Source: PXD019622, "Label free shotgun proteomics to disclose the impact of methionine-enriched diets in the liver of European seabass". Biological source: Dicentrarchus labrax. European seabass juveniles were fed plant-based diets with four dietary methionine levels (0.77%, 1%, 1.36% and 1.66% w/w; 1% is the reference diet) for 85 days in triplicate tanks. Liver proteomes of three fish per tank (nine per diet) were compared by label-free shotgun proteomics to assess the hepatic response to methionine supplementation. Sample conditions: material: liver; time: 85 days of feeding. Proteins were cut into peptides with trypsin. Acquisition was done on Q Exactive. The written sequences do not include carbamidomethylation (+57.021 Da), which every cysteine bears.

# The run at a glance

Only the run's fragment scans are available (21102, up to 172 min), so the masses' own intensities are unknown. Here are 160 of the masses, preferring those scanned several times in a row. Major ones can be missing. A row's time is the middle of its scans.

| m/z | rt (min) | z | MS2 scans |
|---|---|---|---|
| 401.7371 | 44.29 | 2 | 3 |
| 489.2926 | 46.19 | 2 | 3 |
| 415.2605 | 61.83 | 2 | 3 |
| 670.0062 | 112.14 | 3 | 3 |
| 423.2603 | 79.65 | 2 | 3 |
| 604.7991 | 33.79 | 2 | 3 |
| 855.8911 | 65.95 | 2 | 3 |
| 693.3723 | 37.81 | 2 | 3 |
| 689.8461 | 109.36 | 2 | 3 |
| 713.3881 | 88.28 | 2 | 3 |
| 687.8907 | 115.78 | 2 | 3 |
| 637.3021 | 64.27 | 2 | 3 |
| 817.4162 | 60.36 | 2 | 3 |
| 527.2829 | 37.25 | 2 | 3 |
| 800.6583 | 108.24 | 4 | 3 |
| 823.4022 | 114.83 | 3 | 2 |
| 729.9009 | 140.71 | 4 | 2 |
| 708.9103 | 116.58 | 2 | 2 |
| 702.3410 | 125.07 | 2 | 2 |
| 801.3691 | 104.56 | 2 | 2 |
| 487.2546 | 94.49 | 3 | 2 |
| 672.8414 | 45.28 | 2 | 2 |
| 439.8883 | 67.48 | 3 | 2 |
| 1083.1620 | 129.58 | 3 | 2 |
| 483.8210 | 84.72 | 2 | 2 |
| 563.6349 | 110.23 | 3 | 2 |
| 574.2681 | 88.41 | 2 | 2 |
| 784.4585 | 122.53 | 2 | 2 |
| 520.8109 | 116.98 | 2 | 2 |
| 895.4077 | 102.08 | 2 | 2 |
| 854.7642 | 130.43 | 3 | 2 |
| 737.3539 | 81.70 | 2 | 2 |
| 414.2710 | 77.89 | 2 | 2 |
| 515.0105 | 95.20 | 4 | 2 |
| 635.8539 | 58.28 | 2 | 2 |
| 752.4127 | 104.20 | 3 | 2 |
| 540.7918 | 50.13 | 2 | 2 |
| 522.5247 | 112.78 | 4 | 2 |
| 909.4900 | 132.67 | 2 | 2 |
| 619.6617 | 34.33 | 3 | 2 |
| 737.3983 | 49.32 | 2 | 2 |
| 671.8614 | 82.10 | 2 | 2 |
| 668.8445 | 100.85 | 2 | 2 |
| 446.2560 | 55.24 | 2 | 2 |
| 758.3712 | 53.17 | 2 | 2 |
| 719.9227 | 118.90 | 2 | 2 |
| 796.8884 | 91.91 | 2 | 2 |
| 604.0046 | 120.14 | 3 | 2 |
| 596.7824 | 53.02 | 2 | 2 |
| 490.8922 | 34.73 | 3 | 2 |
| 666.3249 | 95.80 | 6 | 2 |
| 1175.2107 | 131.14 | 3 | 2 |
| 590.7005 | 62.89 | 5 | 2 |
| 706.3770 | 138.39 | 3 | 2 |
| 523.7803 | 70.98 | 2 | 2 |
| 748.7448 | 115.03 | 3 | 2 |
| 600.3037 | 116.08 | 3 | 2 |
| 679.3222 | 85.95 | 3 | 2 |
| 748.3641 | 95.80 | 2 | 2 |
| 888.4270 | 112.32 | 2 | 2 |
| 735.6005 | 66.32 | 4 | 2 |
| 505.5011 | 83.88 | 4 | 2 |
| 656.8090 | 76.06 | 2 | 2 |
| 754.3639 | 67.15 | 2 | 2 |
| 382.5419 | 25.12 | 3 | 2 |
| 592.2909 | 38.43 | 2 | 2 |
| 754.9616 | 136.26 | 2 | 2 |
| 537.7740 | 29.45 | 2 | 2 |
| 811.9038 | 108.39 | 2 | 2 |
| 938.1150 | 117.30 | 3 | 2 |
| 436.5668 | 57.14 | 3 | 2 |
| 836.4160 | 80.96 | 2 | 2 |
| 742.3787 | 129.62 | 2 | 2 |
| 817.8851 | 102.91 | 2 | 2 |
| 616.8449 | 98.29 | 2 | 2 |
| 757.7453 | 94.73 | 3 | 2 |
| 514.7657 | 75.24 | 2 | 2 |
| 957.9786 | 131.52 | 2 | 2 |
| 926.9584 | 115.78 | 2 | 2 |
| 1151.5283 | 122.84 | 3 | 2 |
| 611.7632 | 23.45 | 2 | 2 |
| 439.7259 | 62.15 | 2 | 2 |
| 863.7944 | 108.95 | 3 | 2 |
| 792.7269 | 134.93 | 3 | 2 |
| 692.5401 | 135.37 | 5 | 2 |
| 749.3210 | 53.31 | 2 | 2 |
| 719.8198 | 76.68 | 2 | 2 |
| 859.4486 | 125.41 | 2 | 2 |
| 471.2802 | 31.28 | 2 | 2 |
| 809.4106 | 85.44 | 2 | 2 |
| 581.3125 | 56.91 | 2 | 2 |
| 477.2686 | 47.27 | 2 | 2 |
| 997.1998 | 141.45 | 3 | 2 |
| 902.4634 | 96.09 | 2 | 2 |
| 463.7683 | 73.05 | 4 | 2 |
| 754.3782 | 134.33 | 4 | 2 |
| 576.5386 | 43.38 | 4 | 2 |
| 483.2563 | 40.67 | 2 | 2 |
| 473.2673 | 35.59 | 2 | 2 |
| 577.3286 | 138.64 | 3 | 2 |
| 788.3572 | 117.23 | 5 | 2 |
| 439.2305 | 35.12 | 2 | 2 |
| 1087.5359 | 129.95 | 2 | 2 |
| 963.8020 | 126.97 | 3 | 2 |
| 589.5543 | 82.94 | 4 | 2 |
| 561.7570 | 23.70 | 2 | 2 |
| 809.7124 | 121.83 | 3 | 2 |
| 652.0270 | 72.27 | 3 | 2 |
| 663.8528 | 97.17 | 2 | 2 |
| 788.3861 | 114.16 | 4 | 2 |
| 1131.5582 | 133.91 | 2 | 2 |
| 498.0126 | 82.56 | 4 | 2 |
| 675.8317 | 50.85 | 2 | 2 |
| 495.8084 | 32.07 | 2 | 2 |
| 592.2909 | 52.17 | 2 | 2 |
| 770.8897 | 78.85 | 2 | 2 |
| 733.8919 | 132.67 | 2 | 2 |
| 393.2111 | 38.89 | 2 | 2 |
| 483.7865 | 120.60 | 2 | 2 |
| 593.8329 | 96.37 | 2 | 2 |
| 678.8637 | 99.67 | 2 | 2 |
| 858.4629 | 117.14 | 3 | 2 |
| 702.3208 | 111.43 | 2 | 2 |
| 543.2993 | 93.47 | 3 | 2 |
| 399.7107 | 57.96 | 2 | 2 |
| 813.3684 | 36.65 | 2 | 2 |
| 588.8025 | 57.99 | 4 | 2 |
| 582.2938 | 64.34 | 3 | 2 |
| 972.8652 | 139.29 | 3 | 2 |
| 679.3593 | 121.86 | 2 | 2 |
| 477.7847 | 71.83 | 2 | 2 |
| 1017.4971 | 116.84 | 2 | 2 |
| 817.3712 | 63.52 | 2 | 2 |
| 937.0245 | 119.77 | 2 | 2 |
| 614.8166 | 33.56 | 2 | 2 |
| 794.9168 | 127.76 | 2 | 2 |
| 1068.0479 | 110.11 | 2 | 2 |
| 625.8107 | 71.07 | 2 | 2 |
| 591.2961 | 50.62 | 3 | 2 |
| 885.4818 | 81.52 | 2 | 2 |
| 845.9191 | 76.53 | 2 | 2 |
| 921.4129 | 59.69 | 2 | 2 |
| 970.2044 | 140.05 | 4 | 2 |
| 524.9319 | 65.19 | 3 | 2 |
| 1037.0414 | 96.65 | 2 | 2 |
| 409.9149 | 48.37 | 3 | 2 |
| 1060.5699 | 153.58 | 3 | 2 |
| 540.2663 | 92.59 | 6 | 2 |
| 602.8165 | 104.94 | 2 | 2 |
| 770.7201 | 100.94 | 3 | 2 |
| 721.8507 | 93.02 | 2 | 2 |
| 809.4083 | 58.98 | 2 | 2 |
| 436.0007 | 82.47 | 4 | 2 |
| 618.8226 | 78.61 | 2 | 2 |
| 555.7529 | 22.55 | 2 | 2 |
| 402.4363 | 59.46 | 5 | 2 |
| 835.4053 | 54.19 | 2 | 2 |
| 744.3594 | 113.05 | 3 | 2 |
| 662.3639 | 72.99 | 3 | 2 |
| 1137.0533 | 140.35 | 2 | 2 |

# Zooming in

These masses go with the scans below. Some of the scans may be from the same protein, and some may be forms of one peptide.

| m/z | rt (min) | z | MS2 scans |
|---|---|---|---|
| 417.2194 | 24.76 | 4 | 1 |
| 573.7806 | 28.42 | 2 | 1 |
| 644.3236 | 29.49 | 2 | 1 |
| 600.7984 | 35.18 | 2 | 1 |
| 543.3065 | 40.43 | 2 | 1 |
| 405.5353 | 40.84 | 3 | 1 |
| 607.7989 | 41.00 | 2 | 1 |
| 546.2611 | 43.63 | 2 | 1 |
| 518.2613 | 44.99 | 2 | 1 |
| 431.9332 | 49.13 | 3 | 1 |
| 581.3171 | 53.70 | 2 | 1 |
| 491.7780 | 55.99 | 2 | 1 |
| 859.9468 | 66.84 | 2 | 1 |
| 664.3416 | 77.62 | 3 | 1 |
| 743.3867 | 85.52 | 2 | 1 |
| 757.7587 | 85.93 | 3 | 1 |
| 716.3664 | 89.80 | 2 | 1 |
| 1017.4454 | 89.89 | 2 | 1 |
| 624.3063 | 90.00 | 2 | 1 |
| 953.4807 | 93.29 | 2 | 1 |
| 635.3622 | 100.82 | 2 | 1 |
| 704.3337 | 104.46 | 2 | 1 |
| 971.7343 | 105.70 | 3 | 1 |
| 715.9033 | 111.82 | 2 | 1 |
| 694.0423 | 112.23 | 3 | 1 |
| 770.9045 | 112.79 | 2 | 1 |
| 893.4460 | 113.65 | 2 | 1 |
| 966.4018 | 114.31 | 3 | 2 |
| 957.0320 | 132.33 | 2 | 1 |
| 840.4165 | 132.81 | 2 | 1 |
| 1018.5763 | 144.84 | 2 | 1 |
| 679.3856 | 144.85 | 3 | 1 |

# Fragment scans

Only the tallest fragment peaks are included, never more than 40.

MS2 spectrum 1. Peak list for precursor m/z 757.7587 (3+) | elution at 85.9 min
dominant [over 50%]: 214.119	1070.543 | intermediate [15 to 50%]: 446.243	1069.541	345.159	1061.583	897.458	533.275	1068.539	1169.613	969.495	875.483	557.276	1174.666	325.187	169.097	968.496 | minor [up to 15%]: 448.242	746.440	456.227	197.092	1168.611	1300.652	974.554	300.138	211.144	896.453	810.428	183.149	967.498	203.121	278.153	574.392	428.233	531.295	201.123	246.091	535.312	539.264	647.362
Annotation: none made
Hits: none found
Seems to contain ions of: VNMVTASYLSPAMK, 2+, precursor 756.38. Ions: 214.119 = b2, 278.153 = y2, 345.159 = b3, 446.243 = y4, 533.275 = y5, 896.453 = y8, 967.498 = y9, 1068.539 = y10

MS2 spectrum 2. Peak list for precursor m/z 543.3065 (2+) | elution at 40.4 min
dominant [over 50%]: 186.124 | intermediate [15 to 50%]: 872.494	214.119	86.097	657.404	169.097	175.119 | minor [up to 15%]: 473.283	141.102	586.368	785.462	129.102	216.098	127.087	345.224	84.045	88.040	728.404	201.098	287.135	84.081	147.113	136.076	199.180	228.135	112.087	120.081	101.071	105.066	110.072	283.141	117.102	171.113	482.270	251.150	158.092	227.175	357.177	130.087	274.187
Annotation: 175.119 = y1, 274.187 = y2, 345.224 = y3, 473.283 = y4, 586.368 = y5, 657.404 = y6, 785.462 = y7, 872.494 = y8, 214.119 = b2, 158.092 = y1-NH3, 283.141 = b3-H2O, 186.124 = a2, 171.113 = AV internal, 216.098 = SQ internal, 287.135 = SQA internal, 84.045 = immonium Q-NH3, 86.097 = immonium L/I, 101.071 = immonium Q, 112.087 = immonium R-NH3
Hits:
- NVSQAIQAVR: 99%
From: Alpha-aminoadipic semialdehyde synthase, mitochondrial (aass, A0A8C4FA07)

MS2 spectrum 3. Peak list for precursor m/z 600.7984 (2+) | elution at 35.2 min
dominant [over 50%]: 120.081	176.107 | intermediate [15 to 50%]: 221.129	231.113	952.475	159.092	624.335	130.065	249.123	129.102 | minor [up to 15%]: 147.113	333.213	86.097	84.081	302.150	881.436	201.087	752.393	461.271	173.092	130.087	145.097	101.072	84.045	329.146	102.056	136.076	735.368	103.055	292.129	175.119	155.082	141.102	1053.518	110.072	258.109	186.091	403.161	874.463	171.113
Annotation: 147.113 = y1, 333.213 = y3, 461.271 = y4, 624.335 = y5, 752.393 = y6, 881.436 = y7, 952.475 = y8, 1053.518 = y9, 249.123 = b2, 129.102 = y1-H2O, 130.087 = y1-NH3, 735.368 = y6-NH3, 231.113 = b2-H2O, 302.150 = b3-H2O, 221.129 = a2, 145.097 = TA-CO internal, 155.082 = TA-H2O internal, 173.092 = TA internal, 201.087 = AE internal, 258.109 = EQ internal, 292.129 = QY internal, 329.146 = AEQ internal, 84.045 = immonium E-H2O, 84.081 = immonium K-NH3, 101.072 = immonium Q, 102.056 = immonium E, 120.081 = immonium F, 136.076 = immonium Y
Hits:
- FTAEQYQSVK: 99%
From: Putative protein-lysine deacylase ABHD14B (abhd14b, A0A8C4DBP6)

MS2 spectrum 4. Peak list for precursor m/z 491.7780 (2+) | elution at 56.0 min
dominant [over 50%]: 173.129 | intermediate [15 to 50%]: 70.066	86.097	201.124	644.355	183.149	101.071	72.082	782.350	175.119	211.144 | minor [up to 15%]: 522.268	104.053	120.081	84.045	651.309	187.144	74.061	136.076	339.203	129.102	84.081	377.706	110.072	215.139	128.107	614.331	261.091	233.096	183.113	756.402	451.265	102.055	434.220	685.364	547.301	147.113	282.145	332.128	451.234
Annotation: none made
Hits: no reliable match

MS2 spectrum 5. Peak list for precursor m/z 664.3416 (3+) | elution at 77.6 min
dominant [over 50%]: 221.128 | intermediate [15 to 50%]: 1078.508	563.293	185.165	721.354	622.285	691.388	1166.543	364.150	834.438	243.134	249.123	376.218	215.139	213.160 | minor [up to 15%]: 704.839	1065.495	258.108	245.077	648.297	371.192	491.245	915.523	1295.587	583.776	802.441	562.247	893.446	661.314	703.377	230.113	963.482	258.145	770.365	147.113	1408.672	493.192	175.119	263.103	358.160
Annotation: 175.119 = y1, 563.293 = y5, 691.388 = y6, 893.446 = y8, 1065.495 = y10, 1166.543 = y11, 583.776 = y11++, 1295.587 = y12, 648.297 = y12++, 1408.672 = y13, 704.839 = y13++, 213.160 = b2, 185.165 = a2, 371.192 = LQE internal
Hits:
- VLQEILETGDSDKPSGFR: 99%
From: PDZ and LIM domain 1 (elfin) (pdlim1, A0A8P4G8V3)
Likely interfering peptide: TFDEIVMDTQK, 2+, precursor 663.82. Ions: 147.113 = y1, 249.123 = b2, 364.150 = b3, 376.218 = y3, 491.245 = y4, 493.192 = b4, 622.285 = y5, 721.354 = y6, 834.438 = y7, 963.482 = y8, 1078.508 = y9

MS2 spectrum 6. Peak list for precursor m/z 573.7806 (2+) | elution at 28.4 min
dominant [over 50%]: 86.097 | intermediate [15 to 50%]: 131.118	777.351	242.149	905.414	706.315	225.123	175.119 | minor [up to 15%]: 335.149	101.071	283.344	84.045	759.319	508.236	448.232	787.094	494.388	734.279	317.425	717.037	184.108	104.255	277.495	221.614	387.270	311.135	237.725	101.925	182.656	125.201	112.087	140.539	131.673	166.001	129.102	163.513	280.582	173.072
Annotation: 175.119 = y1, 335.149 = y2, 448.232 = y3, 706.315 = y5, 777.351 = y6, 905.414 = y7, 242.149 = b2, 508.236 = y8-H2O++, 225.123 = b2-NH3, 84.045 = immonium E-H2O, 86.097 = immonium L/I, 101.071 = immonium Q, 112.087 = immonium R-NH3
Hits:
- LQQAEELCR: 99%
From: Signal recognition particle subunit SRP72 (srp72, A0A8C4EPP8)

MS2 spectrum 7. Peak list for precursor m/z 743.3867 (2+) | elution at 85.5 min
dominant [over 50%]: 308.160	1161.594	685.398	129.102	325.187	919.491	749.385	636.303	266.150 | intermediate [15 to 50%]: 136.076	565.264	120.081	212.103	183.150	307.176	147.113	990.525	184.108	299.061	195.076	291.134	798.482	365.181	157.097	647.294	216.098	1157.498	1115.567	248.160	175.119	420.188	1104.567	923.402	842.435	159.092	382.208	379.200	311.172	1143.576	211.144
Annotation: 147.113 = y1, 248.160 = y2, 379.200 = y3, 565.264 = y5, 636.303 = y6, 749.385 = y7, 919.491 = y9, 990.525 = y10, 1104.567 = y11, 1161.594 = y12, 212.103 = b2, 325.187 = b3, 382.208 = b4, 129.102 = y1-H2O, 1143.576 = y12-H2O, 195.076 = b2-NH3, 307.176 = b3-H2O, 308.160 = b3-NH3, 365.181 = b4-NH3, 184.108 = a2, 183.150 = PI-CO internal, 211.144 = PI internal
Hits:
- NPIGNAGLLAGEMTK: 99%
From: Very long-chain specific acyl-CoA dehydrogenase, mitochondrial (acadvl, A0A8C4NIA6)

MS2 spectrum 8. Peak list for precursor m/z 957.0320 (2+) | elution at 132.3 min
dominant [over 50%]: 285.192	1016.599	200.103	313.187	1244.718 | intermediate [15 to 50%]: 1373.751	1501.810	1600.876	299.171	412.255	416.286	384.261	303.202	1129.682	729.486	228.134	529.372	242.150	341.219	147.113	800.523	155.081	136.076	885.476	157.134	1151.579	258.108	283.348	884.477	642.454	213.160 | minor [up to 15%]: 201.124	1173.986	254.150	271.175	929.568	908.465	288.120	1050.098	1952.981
Annotation: 147.113 = y1, 303.202 = y3, 416.286 = y4, 529.372 = y5, 642.454 = y6, 729.486 = y7, 800.523 = y8, 929.568 = y9, 1016.599 = y10, 1129.682 = y11, 1244.718 = y12, 1373.751 = y13, 1501.810 = y14, 1600.876 = y15, 200.103 = b3, 313.187 = b4, 412.255 = b5, 285.192 = y3-H2O, 384.261 = a5, 201.124 = IS internal, 213.160 = IV internal, 228.134 = VQ internal, 242.150 = GAI internal, 258.108 = QE internal, 288.120 = SEA internal, 341.219 = IVQ internal
Hits:
- AGAIVQEDISEASLIIGVK: 99%
From: Alpha-aminoadipic semialdehyde synthase, mitochondrial (aass, A0A8C4FA07)

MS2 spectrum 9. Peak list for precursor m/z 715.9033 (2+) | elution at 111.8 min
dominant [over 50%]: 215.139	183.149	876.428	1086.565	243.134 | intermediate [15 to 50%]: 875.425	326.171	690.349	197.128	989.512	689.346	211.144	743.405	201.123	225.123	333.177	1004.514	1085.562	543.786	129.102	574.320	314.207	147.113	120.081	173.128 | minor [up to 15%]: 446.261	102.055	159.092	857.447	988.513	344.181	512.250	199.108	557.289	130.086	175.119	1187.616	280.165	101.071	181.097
Annotation: 175.119 = y1, 743.405 = y6, 857.447 = y7, 1004.514 = y8, 201.123 = b2, 314.207 = b3, 173.128 = a2, 101.071 = immonium Q, 102.055 = immonium E, 120.081 = immonium F
Hits:
- SLIIFNPTEQLR: 90%
From: Alpha-mannosidase (man2a1, A0A8P4K163)
Likely interfering peptide: ELTPIWDQLGEK, 2+, precursor 714.87. Ions: 147.113 = y1, 243.134 = b2, 333.177 = y3, 344.181 = b3, 446.261 = y4, 574.320 = y5, 689.346 = y6, 875.425 = y7, 988.513 = y8, 1085.562 = y9

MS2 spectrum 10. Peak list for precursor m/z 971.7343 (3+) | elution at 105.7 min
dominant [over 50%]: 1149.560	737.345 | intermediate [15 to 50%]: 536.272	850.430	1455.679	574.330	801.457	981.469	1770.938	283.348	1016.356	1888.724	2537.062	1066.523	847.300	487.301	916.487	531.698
Annotation: 536.272 = y4, 737.345 = y6, 850.430 = y7, 981.469 = y8, 1149.560 = y10
Hits:
- KPDDWDEDM[Oxidation]DGEWEPAMISNPEYK: 60%
From: Calreticulin (CALR, M9QRZ6), if the peptide is right
Likely interfering peptide: TSIDAYDNFDNISLAQR, 2+, precursor 971.96. Ions: 487.301 = y4, 574.330 = y5, 801.457 = y7, 916.487 = y8, 1455.679 = y12

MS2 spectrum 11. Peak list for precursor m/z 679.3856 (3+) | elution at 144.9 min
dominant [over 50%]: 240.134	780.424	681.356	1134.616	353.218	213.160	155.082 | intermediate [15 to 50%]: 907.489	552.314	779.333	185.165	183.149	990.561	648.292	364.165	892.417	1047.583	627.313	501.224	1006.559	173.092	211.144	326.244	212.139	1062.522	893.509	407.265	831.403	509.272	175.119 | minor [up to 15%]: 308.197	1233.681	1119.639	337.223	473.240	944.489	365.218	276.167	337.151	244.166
Annotation: 175.119 = y1, 276.167 = y2, 552.314 = y4, 681.356 = y5, 780.424 = y6, 893.509 = y7, 990.561 = y8, 1047.583 = y9, 1134.616 = y10, 1233.681 = y11, 213.160 = b2, 326.244 = b3, 185.165 = a2
Hits:
- VLLLGSGYVSGPIVEYLTR: 99%
From: Alpha-aminoadipic semialdehyde synthase, mitochondrial (aass, A0A8C4FA07)

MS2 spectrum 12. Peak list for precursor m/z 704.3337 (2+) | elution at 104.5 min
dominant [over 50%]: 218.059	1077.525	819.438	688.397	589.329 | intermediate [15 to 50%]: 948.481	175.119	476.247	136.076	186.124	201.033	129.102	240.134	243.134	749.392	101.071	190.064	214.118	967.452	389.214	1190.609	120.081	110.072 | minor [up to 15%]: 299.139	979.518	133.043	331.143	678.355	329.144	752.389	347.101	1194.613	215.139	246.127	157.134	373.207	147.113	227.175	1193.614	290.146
Annotation: 175.119 = y1, 290.146 = y2, 389.214 = y3, 476.247 = y4, 589.329 = y5, 688.397 = y6, 819.438 = y7, 948.481 = y8, 1077.525 = y9, 1190.609 = y10, 218.059 = b2, 331.143 = b3, 190.064 = a2, 215.139 = IE-CO internal, 243.134 = IE internal, 133.043 = immonium C(cam)
Hits:
- GCIEEMVLSVDR: 99%
From: PDZ and LIM domain 1 (elfin) (pdlim1, A0A8P4G8V3)

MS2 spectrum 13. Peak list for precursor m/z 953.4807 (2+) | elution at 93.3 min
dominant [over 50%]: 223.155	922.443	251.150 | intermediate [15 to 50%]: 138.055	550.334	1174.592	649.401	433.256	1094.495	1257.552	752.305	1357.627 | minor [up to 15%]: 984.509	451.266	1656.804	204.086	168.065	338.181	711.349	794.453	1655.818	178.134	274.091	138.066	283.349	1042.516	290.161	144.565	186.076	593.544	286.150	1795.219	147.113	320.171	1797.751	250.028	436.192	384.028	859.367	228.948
Annotation: 147.113 = y1, 711.349 = y7, 922.443 = y9, 1094.495 = y11, 1257.552 = y12, 1655.818 = y16, 251.150 = b2, 338.181 = b3, 451.266 = b4, 550.334 = b5, 649.401 = b6, 984.509 = b9, 320.171 = b3-H2O, 433.256 = b4-H2O, 794.453 = b7-H2O, 223.155 = a2
Hits:
- HISLVVYGDPNGFSAMAK: 99%
From: Alpha-aminoadipic semialdehyde synthase, mitochondrial (aass, A0A8C4FA07)

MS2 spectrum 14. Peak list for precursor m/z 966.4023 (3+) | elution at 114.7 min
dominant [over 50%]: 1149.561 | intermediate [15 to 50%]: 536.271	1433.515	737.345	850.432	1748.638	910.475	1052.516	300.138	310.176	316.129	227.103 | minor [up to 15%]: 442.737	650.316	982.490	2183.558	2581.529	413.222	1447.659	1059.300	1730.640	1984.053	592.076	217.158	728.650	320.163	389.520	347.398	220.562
Annotation: 310.176 = y2, 536.271 = y4, 650.316 = y5, 737.345 = y6, 850.432 = y7, 1052.516 = y9, 1149.561 = y10, 1433.515 = b12, 1748.638 = b14, 1447.659 = y12-NH3, 1730.640 = b14-H2O, 227.103 = EP internal, 300.138 = PAM internal, 316.129 = EW internal, 413.222 = PAMI internal
Hits:
- KPDDWDEDMDGEWEPAMISNPEYK: 90%
From: Calreticulin (CALR, M9QRZ6)

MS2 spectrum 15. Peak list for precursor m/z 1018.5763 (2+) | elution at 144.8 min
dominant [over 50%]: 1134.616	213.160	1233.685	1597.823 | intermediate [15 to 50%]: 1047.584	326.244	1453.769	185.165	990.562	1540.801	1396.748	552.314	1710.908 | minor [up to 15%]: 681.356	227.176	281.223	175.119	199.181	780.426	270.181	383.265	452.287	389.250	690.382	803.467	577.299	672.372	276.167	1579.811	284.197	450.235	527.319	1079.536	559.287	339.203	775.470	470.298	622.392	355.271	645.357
Same neutral mass as scan 11, at another charge and at about the same time. The peaks in common include that scan's y2, y4, y5, y6, y8, y9, y10 and y11.
Annotation: 175.119 = y1, 276.167 = y2, 389.250 = y3, 552.314 = y4, 681.356 = y5, 780.426 = y6, 990.562 = y8, 1047.584 = y9, 1134.616 = y10, 1233.685 = y11, 1396.748 = y12, 1453.769 = y13, 1540.801 = y14, 1597.823 = y15, 1710.908 = y16, 213.160 = b2, 326.244 = b3, 803.467 = b8, 1579.811 = y15-H2O, 622.392 = b7-H2O, 185.165 = a2, 775.470 = a8, 199.181 = LL-CO internal, 227.176 = LL internal, 284.197 = LLG internal
Hits:
- VLLLGSGYVSGPIVEYLTR: 99%
From: Alpha-aminoadipic semialdehyde synthase, mitochondrial (aass, A0A8C4FA07)

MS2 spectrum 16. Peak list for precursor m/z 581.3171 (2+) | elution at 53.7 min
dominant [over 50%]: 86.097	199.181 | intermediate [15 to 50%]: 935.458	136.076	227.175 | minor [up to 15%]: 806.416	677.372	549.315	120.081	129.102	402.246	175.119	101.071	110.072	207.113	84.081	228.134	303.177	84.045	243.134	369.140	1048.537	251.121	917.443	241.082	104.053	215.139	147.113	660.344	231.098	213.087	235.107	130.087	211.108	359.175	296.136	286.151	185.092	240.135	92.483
Annotation: 175.119 = y1, 303.177 = y2, 402.246 = y3, 549.315 = y4, 677.372 = y5, 806.416 = y6, 935.458 = y7, 1048.537 = y8, 227.175 = b2, 286.151 = y2-NH3, 660.344 = y5-NH3, 917.443 = y7-H2O, 199.181 = a2, 215.139 = IE-CO internal, 228.134 = VQ internal, 243.134 = IE internal, 84.045 = immonium E-H2O, 86.097 = immonium L/I, 101.071 = immonium Q, 120.081 = immonium F
Hits:
- IIEEQFVQR: 99%
From: Very long-chain specific acyl-CoA dehydrogenase, mitochondrial (acadvl, A0A8C4NIA6)

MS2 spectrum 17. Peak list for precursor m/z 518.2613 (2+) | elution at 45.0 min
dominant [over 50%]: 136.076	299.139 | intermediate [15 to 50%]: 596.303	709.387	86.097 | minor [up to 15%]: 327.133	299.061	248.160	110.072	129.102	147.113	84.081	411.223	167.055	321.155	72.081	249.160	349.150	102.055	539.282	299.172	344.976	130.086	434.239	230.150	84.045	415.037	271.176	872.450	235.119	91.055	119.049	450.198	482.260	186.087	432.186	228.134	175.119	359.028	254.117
Annotation: 147.113 = y1, 248.160 = y2, 411.223 = y3, 482.260 = y4, 539.282 = y5, 596.303 = y6, 709.387 = y7, 872.450 = y8, 327.133 = b2, 129.102 = y1-H2O, 130.086 = y1-NH3, 230.150 = y2-H2O, 299.139 = a2, 186.087 = GGA internal, 228.134 = IGG internal, 299.172 = IGGA internal, 349.150 = GGAY internal, 84.081 = immonium K-NH3, 86.097 = immonium L/I, 136.076 = immonium Y
Hits:
- YYIGGAYTK: 99%
From: Fibrinogen beta chain (fgb, A0A8C4DSN1)

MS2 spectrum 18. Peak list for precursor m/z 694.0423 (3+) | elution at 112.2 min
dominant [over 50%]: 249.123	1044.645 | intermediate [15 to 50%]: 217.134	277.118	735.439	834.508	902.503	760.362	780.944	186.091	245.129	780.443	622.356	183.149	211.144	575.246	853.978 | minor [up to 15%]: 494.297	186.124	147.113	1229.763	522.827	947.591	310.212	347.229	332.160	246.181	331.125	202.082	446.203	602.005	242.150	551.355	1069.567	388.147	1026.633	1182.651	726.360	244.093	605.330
Annotation: 147.113 = y1, 947.591 = y8, 1044.645 = y9, 522.827 = y9++, 1229.763 = y11, 780.443 = y14++, 853.978 = y15++, 902.503 = y16++, 602.005 = y16+++, 277.118 = b2, 1026.633 = y9-H2O, 249.123 = a2, 186.124 = GK internal, 202.082 = SN internal, 217.134 = PF-CO internal, 242.150 = IQ internal, 244.093 = NE internal, 245.129 = PF internal, 331.125 = SNE internal, 332.160 = PFS internal, 388.147 = SNEG internal, 446.203 = PFSN internal, 575.246 = PFSNE internal, 780.944 = y14++ isotope
Hits:
- FEPFSNEGKPVVIQFTIK: 90%
From: Calreticulin (CALR, M9QRZ6)

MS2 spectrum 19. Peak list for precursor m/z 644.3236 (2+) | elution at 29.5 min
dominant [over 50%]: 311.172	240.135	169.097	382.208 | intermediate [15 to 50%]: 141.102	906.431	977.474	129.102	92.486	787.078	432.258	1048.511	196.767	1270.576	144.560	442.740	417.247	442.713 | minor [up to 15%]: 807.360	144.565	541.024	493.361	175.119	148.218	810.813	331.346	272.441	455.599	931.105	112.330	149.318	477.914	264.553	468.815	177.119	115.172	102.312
Annotation: none made
Hits: none found

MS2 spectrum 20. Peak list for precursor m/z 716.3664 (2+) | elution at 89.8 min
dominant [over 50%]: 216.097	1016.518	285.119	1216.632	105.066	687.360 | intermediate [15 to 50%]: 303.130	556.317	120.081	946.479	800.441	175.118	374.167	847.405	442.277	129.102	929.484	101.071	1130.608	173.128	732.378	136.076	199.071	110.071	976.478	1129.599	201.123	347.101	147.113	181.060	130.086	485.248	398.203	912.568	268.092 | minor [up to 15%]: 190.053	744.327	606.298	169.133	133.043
Annotation: 175.118 = y1, 442.277 = y4, 556.317 = y5, 687.360 = y6, 800.441 = y7, 929.484 = y8, 1016.518 = y9, 1129.599 = y10, 1216.632 = y11, 216.097 = b2, 303.130 = b3, 199.071 = b2-NH3, 285.119 = b3-H2O, 398.203 = b4-H2O, 173.128 = SL-CO internal, 201.123 = SL internal, 101.071 = immonium Q, 1130.608 = y10 isotope
Hits:
- SQSLSELMNGPIR: 99%
From: Carboxypeptidase (scpep1, A0A8C4IPL0)

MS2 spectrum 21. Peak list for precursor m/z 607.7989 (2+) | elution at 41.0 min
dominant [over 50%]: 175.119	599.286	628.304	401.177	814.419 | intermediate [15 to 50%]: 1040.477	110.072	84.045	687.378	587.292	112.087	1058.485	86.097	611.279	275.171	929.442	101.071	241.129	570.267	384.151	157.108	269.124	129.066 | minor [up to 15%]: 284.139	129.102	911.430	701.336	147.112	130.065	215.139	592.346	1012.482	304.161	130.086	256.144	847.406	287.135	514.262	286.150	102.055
Annotation: 175.119 = y1, 304.161 = y2, 587.292 = y4, 701.336 = y5, 814.419 = y6, 929.442 = y7, 1058.485 = y8, 286.150 = b2, 401.177 = b3, 514.262 = b4, 628.304 = b5, 911.430 = b7, 1040.477 = b8, 157.108 = y1-H2O, 287.135 = y2-NH3, 570.267 = y4-NH3, 269.124 = b2-NH3, 384.151 = b3-NH3, 611.279 = b5-NH3, 1012.482 = a8, 599.286 = precursor-NH3++, 256.144 = PW-CO internal, 284.139 = PW internal, 84.045 = immonium E-H2O, 86.097 = immonium L/I, 102.055 = immonium E, 112.087 = immonium R-NH3
Hits:
- REDINPWER: 99%
From: Alpha-aminoadipic semialdehyde synthase, mitochondrial (aass, A0A8C4FA07)
Likely interfering peptide: EIVHIQAGQCGNQIGAK, 3+, precursor 608.31. Ions: 147.112 = y1, 275.171 = y3, 592.346 = b5, 687.378 = y7, 847.406 = y8

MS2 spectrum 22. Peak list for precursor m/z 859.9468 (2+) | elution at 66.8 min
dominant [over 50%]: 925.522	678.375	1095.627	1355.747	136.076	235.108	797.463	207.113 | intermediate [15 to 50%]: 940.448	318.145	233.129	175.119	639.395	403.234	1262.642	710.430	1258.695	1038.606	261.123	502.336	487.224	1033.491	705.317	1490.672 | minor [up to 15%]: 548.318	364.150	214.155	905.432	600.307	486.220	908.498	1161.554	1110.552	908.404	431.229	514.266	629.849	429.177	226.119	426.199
Annotation: 175.119 = y1, 502.336 = y4, 639.395 = y5, 710.430 = y6, 797.463 = y7, 925.522 = y8, 1038.606 = y9, 1095.627 = y10, 548.318 = y10++, 1258.695 = y11, 629.849 = y11++, 1355.747 = y12, 678.375 = y12++, 235.108 = b2, 364.150 = b3, 908.498 = y8-NH3, 207.113 = a2, 233.129 = PY-CO internal, 261.123 = PY internal, 318.145 = PYG internal, 431.229 = PYGI internal, 136.076 = immonium Y
Hits:
- YAEPYGIQSAHTLIR: 99%
From: Alpha-aminoadipic semialdehyde synthase, mitochondrial (aass, A0A8C4FA07)

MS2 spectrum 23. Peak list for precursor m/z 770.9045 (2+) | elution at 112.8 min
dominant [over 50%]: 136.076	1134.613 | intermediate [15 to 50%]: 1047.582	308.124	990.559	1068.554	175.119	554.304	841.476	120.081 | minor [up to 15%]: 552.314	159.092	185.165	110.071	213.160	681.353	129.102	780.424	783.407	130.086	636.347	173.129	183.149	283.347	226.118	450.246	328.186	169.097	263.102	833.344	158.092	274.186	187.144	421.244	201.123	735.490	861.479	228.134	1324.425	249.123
Against scan 11, the neutral mass is about 495.34 Da lighter. The peaks in common include that scan's y1, y4, y5, y6, y8, y9 and y10.
Annotation: 175.119 = y1, 552.314 = y4, 681.353 = y5, 780.424 = y6, 990.559 = y8, 1047.582 = y9, 1134.613 = y10, 308.124 = b3, 158.092 = y1-NH3, 185.165 = IV-CO internal, 213.160 = IV internal, 136.076 = immonium Y
Hits:
- SGYVSGPIVEYLTR: 99%
From: Alpha-aminoadipic semialdehyde synthase, mitochondrial (aass, A0A8C4FA07)

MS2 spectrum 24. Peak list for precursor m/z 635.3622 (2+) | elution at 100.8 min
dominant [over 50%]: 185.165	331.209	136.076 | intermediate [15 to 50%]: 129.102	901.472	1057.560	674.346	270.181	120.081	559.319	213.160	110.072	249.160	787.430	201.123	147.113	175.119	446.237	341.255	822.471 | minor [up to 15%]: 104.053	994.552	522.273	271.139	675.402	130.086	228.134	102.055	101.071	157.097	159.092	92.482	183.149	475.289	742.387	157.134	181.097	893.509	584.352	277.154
Annotation: none made
Hits: no confident match

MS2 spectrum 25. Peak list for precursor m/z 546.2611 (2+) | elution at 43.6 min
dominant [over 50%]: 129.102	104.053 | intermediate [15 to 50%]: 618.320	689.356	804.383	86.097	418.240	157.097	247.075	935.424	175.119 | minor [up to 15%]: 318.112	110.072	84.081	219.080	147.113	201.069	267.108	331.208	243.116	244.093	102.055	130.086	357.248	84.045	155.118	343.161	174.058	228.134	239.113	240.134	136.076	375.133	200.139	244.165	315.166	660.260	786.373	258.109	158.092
Annotation: 175.119 = y1, 331.208 = y3, 418.240 = y4, 618.320 = y6, 689.356 = y7, 804.383 = y8, 935.424 = y9, 157.097 = b2, 158.092 = y1-NH3, 786.373 = y8-H2O, 129.102 = a2, 219.080 = MD-CO internal, 247.075 = MD internal, 258.109 = DAA internal, 318.112 = MDA internal, 84.045 = immonium E-H2O, 102.055 = immonium E, 104.053 = immonium M
Hits:
- GVMDAAESGVR: 99%
From: Perilipin (plin3, A0A8P4KHG9)

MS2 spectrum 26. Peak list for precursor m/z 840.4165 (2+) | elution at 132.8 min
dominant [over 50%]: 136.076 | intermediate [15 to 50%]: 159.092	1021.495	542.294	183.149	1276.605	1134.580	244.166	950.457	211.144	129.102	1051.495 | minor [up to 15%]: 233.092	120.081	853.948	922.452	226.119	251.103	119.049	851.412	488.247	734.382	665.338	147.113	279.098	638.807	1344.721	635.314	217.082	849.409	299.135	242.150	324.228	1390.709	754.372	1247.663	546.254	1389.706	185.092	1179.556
Annotation: 488.247 = y4, 635.314 = y5, 734.382 = y6, 849.409 = y7, 950.457 = y8, 1021.495 = y9, 1134.580 = y10, 1247.663 = y11, 1344.721 = y12, 546.254 = b5, 324.228 = PII internal, 120.081 = immonium F, 136.076 = immonium Y
Hits:
- N[Deamidated]GYPIIATDVFPESR: 95%
From: 3-hydroxyisobutyrate dehydrogenase (hibadha, A0A8C4HMD2)

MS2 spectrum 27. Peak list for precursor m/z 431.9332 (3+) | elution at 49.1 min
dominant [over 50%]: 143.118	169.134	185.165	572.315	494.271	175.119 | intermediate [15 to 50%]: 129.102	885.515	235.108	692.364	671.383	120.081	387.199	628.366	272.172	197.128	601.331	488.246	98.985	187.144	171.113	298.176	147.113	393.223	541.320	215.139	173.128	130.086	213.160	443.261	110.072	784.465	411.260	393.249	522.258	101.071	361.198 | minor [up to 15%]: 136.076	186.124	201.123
Annotation: 175.119 = y1, 387.199 = y3, 572.315 = y5, 671.383 = y6, 784.465 = y7, 885.515 = y8, 443.261 = y8++, 541.320 = y10++, 213.160 = b2, 185.165 = a2, 298.176 = PVT internal, 411.260 = PVTL internal
Hits:
- IVPVTLVGKPDR: 99%
From: B30.2/SPRY domain-containing protein (spryd4, A0A8C4IJ17)

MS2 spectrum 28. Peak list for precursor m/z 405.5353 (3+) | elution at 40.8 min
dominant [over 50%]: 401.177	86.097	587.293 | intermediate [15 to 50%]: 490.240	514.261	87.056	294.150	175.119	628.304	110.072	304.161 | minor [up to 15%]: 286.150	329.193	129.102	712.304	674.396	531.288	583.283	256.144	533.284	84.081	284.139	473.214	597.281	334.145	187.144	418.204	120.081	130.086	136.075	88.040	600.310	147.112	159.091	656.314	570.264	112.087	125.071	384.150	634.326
Same neutral mass as scan 21, in a different charge state and at about the same time. Shared peaks include that scan's b2, b3, b4, b5, y1, y2 and y4.
Annotation: 175.119 = y1, 304.161 = y2, 490.240 = y3, 587.293 = y4, 294.150 = y4++, 286.150 = b2, 401.177 = b3, 514.261 = b4, 628.304 = b5, 473.214 = y3-NH3, 570.264 = y4-NH3, 384.150 = b3-NH3, 600.310 = a5, 256.144 = PW-CO internal, 284.139 = PW internal, 86.097 = immonium L/I, 87.056 = immonium N, 88.040 = immonium D, 112.087 = immonium R-NH3, 159.091 = immonium W
Hits:
- REDINPWER: 99%
From: Alpha-aminoadipic semialdehyde synthase, mitochondrial (aass, A0A8C4FA07)

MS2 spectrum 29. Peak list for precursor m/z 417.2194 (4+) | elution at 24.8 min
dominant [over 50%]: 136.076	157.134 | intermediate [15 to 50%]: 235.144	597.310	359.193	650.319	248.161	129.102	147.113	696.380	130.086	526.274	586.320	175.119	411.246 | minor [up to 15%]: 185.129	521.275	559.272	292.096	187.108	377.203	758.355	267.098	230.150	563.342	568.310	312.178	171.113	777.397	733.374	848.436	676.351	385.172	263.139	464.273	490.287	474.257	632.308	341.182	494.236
Annotation: 147.113 = y1, 248.161 = y2, 377.203 = y3, 490.287 = y4, 676.351 = y6, 777.397 = y7, 129.102 = y1-H2O, 130.086 = y1-NH3, 230.150 = y2-H2O, 359.193 = y3-H2O, 385.172 = PTGE internal, 464.273 = GLRH internal
Hits:
- NDVGLRHPTGELETK: 90%
From: Alpha-aminoadipic semialdehyde synthase, mitochondrial (aass, A0A8C4FA07)
Likely interfering peptide: YVGSM[Oxidation]VADVHR, 3+, precursor 417.20. Ions: 175.119 = y1, 263.139 = b2, 312.178 = y2, 411.246 = y3, 526.274 = y4, 597.310 = y5, 696.380 = y6

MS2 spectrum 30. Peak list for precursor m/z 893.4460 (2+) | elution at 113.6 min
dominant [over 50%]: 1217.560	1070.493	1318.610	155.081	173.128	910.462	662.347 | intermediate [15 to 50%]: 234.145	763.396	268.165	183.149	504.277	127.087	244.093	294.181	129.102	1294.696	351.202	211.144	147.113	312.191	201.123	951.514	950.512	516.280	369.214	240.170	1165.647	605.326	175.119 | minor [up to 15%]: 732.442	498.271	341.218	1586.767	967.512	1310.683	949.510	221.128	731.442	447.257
Annotation: 147.113 = y1, 234.145 = y2, 447.257 = y4, 504.277 = y5, 605.326 = y6, 662.347 = y7, 763.396 = y8, 910.462 = y9, 1070.493 = y10, 1217.560 = y11, 1318.610 = y12, 201.123 = b2, 129.102 = y1-H2O, 173.128 = a2, 127.087 = GP-CO internal, 155.081 = GP internal, 183.149 = PL-CO internal, 211.144 = PL internal, 268.165 = IGP internal, 294.181 = PLT-H2O internal, 312.191 = PLT internal, 369.214 = GPLT internal
Hits:
- SIGPLTFCFTGTGNVSK: 99%
From: Alpha-aminoadipic semialdehyde synthase, mitochondrial (aass, A0A8C4FA07)

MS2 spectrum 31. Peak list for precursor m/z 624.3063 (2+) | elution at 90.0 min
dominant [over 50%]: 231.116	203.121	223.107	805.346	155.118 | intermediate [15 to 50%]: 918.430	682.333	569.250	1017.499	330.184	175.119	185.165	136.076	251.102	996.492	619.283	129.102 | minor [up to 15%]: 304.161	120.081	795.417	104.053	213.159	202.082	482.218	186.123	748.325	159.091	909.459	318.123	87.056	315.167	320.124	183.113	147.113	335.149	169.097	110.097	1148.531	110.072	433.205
Annotation: 175.119 = y1, 304.161 = y2, 433.205 = y3, 619.283 = y4, 748.325 = y5, 805.346 = y6, 918.430 = y7, 1017.499 = y8, 1148.531 = y9, 231.116 = b2, 330.184 = b3, 203.121 = a2, 185.165 = VL-CO internal, 213.159 = VL internal, 104.053 = immonium M, 159.091 = immonium W
Hits:
- VMVLGEWEER: 99%
From: thiopurine S-methyltransferase (LOC127357923, A0A8C4GSQ7)

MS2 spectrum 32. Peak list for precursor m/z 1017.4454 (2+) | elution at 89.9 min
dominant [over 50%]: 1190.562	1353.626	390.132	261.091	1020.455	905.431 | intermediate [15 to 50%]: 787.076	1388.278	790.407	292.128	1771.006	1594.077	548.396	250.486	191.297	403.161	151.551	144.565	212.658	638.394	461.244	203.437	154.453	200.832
Annotation: 790.407 = y7, 905.431 = y8, 1020.455 = y9, 1190.562 = y11, 1353.626 = y12, 261.091 = b2, 390.132 = b3, 292.128 = YQ internal
Hits:
- MEEYQYGLDDSSLNDVR: 90%
From: Vitelline membrane outer layer protein 1 homolog (LOC127367646, A0A8C4E147)

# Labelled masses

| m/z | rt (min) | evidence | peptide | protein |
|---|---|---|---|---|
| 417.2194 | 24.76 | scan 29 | NDVGLRHPTGELETK | aass |
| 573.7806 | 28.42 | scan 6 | LQQAEELCR | srp72 |
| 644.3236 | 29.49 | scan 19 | not assigned | - |
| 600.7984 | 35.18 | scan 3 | FTAEQYQSVK | abhd14b |
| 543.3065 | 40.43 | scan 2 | NVSQAIQAVR | aass |
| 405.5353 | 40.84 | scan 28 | REDINPWER | aass |
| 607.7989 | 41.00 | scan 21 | REDINPWER | aass |
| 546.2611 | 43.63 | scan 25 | GVMDAAESGVR | plin3 |
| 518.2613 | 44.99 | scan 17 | YYIGGAYTK | fgb |
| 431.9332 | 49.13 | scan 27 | IVPVTLVGKPDR | spryd4 |
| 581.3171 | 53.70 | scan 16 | IIEEQFVQR | acadvl |
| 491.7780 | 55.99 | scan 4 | not assigned | - |
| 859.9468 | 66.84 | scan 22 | YAEPYGIQSAHTLIR | aass |
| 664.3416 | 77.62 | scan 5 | VLQEILETGDSDKPSGFR | pdlim1 |
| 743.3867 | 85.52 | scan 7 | NPIGNAGLLAGEMTK | acadvl |
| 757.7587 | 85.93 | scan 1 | not assigned | - |
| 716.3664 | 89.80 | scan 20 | SQSLSELMNGPIR | scpep1 |
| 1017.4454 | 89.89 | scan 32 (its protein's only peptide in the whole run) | MEEYQYGLDDSSLNDVR | Vitelline membrane outer layer protein 1 homolog (A0A8C4E147) (rests on one peptide) |
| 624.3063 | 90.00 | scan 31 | VMVLGEWEER | thiopurine S-methyltransferase (A0A8C4GSQ7) |
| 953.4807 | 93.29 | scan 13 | HISLVVYGDPNGFSAMAK | aass |
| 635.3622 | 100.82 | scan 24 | not assigned | - |
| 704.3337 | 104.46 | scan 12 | GCIEEMVLSVDR | pdlim1 |
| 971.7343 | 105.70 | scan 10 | KPDDWDEDM[Oxidation]DGEWEPAMISNPEYK (uncertain) | CALR, if the peptide is right |
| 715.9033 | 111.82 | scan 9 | SLIIFNPTEQLR | man2a1 |
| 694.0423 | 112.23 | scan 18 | FEPFSNEGKPVVIQFTIK | CALR |
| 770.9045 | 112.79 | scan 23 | SGYVSGPIVEYLTR | aass |
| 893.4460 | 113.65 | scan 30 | SIGPLTFCFTGTGNVSK | aass |
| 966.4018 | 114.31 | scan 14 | KPDDWDEDMDGEWEPAMISNPEYK | CALR |
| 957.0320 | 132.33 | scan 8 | AGAIVQEDISEASLIIGVK | aass |
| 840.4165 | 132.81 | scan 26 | N[Deamidated]GYPIIATDVFPESR | hibadha |
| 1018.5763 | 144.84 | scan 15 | VLLLGSGYVSGPIVEYLTR | aass |
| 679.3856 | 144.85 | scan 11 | VLLLGSGYVSGPIVEYLTR | aass |

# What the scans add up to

- Scans 2, 8, 11, 13, 15, 21, 22, 23, 28, 29 and 30: 9 peptides of Alpha-aminoadipic semialdehyde synthase, mitochondrial (aass, A0A8C4FA07). These scans cover residues 33-41, 78-96, 193-202, 216-232, 496-514, 722-736 and 854-886 of its 940 residues.
- Scans 5 and 12: 2 peptides of PDZ and LIM domain 1 (elfin) (pdlim1, A0A8P4G8V3). These scans cover residues 71-82 and 212-229 of its 320 residues.
- Scans 7 and 16: 2 peptides of Very long-chain specific acyl-CoA dehydrogenase, mitochondrial (acadvl, A0A8C4NIA6). These scans cover residues 493-507 and 559-567 of its 655 residues.
- Scans 14 and 18: 2 peptides of Calreticulin (CALR, M9QRZ6). These scans cover residues 82-99 and 250-273 of its 426 residues. Scan 10 may belong here too.